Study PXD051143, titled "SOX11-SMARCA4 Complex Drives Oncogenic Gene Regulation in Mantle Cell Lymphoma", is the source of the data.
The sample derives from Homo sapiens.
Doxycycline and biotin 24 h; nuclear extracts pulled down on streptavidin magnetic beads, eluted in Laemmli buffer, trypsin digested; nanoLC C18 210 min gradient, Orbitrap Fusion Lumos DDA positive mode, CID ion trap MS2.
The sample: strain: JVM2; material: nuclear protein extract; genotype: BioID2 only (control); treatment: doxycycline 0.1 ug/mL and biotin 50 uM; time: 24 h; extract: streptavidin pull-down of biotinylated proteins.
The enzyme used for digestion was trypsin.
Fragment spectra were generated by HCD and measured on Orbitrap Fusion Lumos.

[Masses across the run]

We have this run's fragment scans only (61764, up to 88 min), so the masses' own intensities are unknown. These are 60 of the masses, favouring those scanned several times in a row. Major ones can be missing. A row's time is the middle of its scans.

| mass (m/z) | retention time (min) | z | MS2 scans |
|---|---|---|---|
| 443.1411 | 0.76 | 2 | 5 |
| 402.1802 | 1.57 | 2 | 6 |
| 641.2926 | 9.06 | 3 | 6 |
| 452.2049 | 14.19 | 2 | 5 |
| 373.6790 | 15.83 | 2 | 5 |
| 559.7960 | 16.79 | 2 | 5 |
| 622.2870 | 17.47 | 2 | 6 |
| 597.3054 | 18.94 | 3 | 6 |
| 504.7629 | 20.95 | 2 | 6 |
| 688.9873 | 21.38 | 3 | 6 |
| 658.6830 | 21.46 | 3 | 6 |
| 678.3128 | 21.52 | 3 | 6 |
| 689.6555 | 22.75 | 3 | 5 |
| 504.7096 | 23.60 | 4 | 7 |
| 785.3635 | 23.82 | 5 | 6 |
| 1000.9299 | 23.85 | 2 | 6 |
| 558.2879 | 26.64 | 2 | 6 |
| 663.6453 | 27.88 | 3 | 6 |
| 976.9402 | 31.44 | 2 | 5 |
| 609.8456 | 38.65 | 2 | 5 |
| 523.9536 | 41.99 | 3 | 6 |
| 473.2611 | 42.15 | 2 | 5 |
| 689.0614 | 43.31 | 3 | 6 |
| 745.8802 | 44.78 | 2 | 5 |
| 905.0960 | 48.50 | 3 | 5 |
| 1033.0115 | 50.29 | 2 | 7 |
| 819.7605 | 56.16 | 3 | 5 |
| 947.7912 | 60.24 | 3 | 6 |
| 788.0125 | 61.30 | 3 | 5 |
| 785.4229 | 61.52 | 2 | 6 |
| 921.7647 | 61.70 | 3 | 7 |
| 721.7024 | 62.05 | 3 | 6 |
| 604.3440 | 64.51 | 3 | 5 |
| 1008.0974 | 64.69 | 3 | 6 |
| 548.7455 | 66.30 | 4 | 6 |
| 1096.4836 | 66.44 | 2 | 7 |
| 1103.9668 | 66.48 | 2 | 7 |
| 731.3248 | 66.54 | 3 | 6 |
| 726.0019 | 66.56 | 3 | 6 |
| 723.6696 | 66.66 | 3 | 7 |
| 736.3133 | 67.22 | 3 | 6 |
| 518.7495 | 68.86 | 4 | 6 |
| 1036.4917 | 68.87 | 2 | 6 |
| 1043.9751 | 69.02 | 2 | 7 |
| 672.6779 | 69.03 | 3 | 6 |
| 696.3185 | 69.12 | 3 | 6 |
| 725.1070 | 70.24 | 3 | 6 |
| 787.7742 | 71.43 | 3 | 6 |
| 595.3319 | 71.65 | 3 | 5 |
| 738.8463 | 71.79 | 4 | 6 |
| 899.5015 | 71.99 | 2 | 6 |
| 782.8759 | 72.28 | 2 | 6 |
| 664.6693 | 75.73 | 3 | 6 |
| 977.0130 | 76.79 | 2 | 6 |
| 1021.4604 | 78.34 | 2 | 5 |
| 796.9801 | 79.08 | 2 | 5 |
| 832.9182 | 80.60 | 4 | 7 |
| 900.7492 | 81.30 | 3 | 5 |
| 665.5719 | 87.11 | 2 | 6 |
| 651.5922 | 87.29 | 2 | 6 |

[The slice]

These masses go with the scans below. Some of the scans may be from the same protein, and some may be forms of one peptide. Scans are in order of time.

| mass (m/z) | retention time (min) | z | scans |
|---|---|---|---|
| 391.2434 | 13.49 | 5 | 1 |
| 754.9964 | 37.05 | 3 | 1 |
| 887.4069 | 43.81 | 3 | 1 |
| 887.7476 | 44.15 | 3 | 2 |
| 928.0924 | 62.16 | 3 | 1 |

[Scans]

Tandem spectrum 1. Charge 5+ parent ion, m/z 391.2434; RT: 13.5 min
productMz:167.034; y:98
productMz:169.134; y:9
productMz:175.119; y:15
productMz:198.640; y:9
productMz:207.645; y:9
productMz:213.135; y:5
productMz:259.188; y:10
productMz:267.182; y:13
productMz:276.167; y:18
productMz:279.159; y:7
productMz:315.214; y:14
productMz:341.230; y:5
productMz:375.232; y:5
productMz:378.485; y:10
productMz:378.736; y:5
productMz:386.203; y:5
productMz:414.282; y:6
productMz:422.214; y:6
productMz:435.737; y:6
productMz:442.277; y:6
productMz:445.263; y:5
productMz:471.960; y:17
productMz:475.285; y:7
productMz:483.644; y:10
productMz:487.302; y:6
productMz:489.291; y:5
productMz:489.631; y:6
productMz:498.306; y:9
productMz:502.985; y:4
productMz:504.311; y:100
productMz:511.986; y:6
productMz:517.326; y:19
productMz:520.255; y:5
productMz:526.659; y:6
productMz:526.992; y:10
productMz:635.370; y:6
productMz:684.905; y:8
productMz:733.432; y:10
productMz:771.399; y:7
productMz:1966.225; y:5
Peak assignments: no ion series assigned
Interpretation: unidentified

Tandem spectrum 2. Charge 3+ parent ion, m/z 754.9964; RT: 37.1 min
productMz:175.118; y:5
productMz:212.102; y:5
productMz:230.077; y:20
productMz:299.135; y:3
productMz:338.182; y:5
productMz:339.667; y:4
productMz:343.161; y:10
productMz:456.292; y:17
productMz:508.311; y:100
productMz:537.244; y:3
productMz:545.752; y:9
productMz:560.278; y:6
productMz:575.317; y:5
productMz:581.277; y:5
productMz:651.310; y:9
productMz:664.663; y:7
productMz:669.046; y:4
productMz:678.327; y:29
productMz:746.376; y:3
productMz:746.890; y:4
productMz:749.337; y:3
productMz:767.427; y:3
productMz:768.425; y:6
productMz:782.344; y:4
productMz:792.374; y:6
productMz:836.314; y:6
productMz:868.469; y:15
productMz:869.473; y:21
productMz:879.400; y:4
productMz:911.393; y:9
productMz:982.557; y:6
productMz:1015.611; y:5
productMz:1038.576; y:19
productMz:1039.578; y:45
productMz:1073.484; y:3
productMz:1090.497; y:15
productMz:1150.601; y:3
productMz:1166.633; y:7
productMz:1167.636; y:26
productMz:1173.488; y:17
Peak assignments:
299.135  internal-PNS
338.182  b3
339.667  y5^2
537.244  y9-NH3^2
545.752  y9^2
581.277  y4
651.310  b6
678.327  y5
782.344  b7
792.374  y6
879.400  y7
911.393  b8
1090.497  y9
1173.488  b10
Interpretation: HSIPSEMEFDPNSNPPC(pam)YK
Reliability: 70%
Could also be: something unlisted 30%

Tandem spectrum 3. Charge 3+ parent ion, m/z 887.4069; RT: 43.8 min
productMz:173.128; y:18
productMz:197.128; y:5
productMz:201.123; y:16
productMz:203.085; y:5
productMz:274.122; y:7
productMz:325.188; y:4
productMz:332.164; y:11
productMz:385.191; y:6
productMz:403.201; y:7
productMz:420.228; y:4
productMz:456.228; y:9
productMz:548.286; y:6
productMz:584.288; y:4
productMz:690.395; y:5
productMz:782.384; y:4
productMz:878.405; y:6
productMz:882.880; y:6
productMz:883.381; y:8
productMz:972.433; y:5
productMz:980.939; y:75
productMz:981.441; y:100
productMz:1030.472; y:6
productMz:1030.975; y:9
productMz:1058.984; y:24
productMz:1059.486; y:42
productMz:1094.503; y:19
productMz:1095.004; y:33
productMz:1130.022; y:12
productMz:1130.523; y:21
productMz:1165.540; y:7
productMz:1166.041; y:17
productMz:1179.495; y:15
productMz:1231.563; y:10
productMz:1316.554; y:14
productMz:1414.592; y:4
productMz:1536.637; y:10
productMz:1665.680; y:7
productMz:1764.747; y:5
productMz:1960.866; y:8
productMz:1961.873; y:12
Peak assignments: no ion series assigned
Interpretation: no confident match

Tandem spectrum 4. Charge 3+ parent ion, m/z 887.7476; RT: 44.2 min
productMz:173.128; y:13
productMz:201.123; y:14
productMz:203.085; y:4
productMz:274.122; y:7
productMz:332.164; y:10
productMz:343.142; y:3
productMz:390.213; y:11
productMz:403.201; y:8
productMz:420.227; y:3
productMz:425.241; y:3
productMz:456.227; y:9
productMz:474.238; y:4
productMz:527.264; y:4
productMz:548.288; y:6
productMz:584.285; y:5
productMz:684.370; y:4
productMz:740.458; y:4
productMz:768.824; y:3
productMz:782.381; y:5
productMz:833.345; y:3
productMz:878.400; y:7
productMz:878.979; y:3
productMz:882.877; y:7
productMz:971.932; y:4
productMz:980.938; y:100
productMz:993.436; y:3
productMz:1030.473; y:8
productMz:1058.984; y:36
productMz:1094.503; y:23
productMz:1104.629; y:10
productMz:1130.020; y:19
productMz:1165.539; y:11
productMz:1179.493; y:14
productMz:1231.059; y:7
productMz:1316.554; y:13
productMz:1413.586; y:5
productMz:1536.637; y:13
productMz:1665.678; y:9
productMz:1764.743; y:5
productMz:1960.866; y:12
Peak assignments:
173.128  a2
201.123  b2
203.085  internal-MA
274.122  internal-C(cam)L
332.164  b3
403.201  b4
420.227  y3
425.241  internal-PVVE
456.227  b5-H2O
474.238  b5
527.264  b6-H2O
548.288  y4
584.285  b7-H2O
768.824  y13^2
833.345  y14^2
878.400  y7
882.877  y15^2
971.932  y17-H2O^2
980.938  y17^2
993.436  y8
1030.473  y18^2
1058.984  y19^2
1094.503  y20^2
1130.020  y21^2
1165.539  y22^2
1179.493  y10
1231.059  y23^2
1316.554  y11
1536.637  y13
1665.678  y14
1764.743  y15
1960.866  y17
Interpretation: SIMAAAGVPVVEGYHGEDQSDQC(cam)LK
Reliability: 99%

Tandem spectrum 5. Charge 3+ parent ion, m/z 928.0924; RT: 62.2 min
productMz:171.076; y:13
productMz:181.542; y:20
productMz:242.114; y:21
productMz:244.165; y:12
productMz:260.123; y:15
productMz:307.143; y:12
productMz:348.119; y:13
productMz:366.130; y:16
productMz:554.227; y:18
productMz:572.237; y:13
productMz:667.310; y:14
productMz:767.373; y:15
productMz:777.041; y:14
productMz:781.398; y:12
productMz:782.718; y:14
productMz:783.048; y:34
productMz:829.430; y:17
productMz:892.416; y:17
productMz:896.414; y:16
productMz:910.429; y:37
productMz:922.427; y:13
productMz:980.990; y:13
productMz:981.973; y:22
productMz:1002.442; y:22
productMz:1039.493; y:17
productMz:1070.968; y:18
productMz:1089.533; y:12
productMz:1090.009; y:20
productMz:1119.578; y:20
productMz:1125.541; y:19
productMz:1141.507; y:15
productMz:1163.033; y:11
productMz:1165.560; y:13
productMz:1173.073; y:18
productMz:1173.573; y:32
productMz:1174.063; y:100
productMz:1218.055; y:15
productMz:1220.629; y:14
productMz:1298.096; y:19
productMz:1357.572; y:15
Peak assignments:
171.076  b2-H2O
242.114  b3-H2O
260.123  b3
307.143  y2
767.373  y6
896.414  y7
1141.507  y9
1357.572  y11
Interpretation: TSAAQAIHPGC(pam)GFLSENMEFAELC(cam)K
Reliability: 35%
Could also be: something unlisted 65%

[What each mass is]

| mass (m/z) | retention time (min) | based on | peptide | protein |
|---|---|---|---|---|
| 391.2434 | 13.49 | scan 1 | no label | - |
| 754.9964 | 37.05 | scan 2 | HSIPSEMEFDPNSNPPC(pam)YK (uncertain) | POLR2G, if the peptide is right |
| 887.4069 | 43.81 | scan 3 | no label | - |
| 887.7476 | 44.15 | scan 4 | SIMAAAGVPVVEGYHGEDQSDQC(cam)LK | MCCC1 |
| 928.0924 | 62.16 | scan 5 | TSAAQAIHPGC(pam)GFLSENMEFAELC(cam)K (only a guess) | MCCC1, if the peptide is right |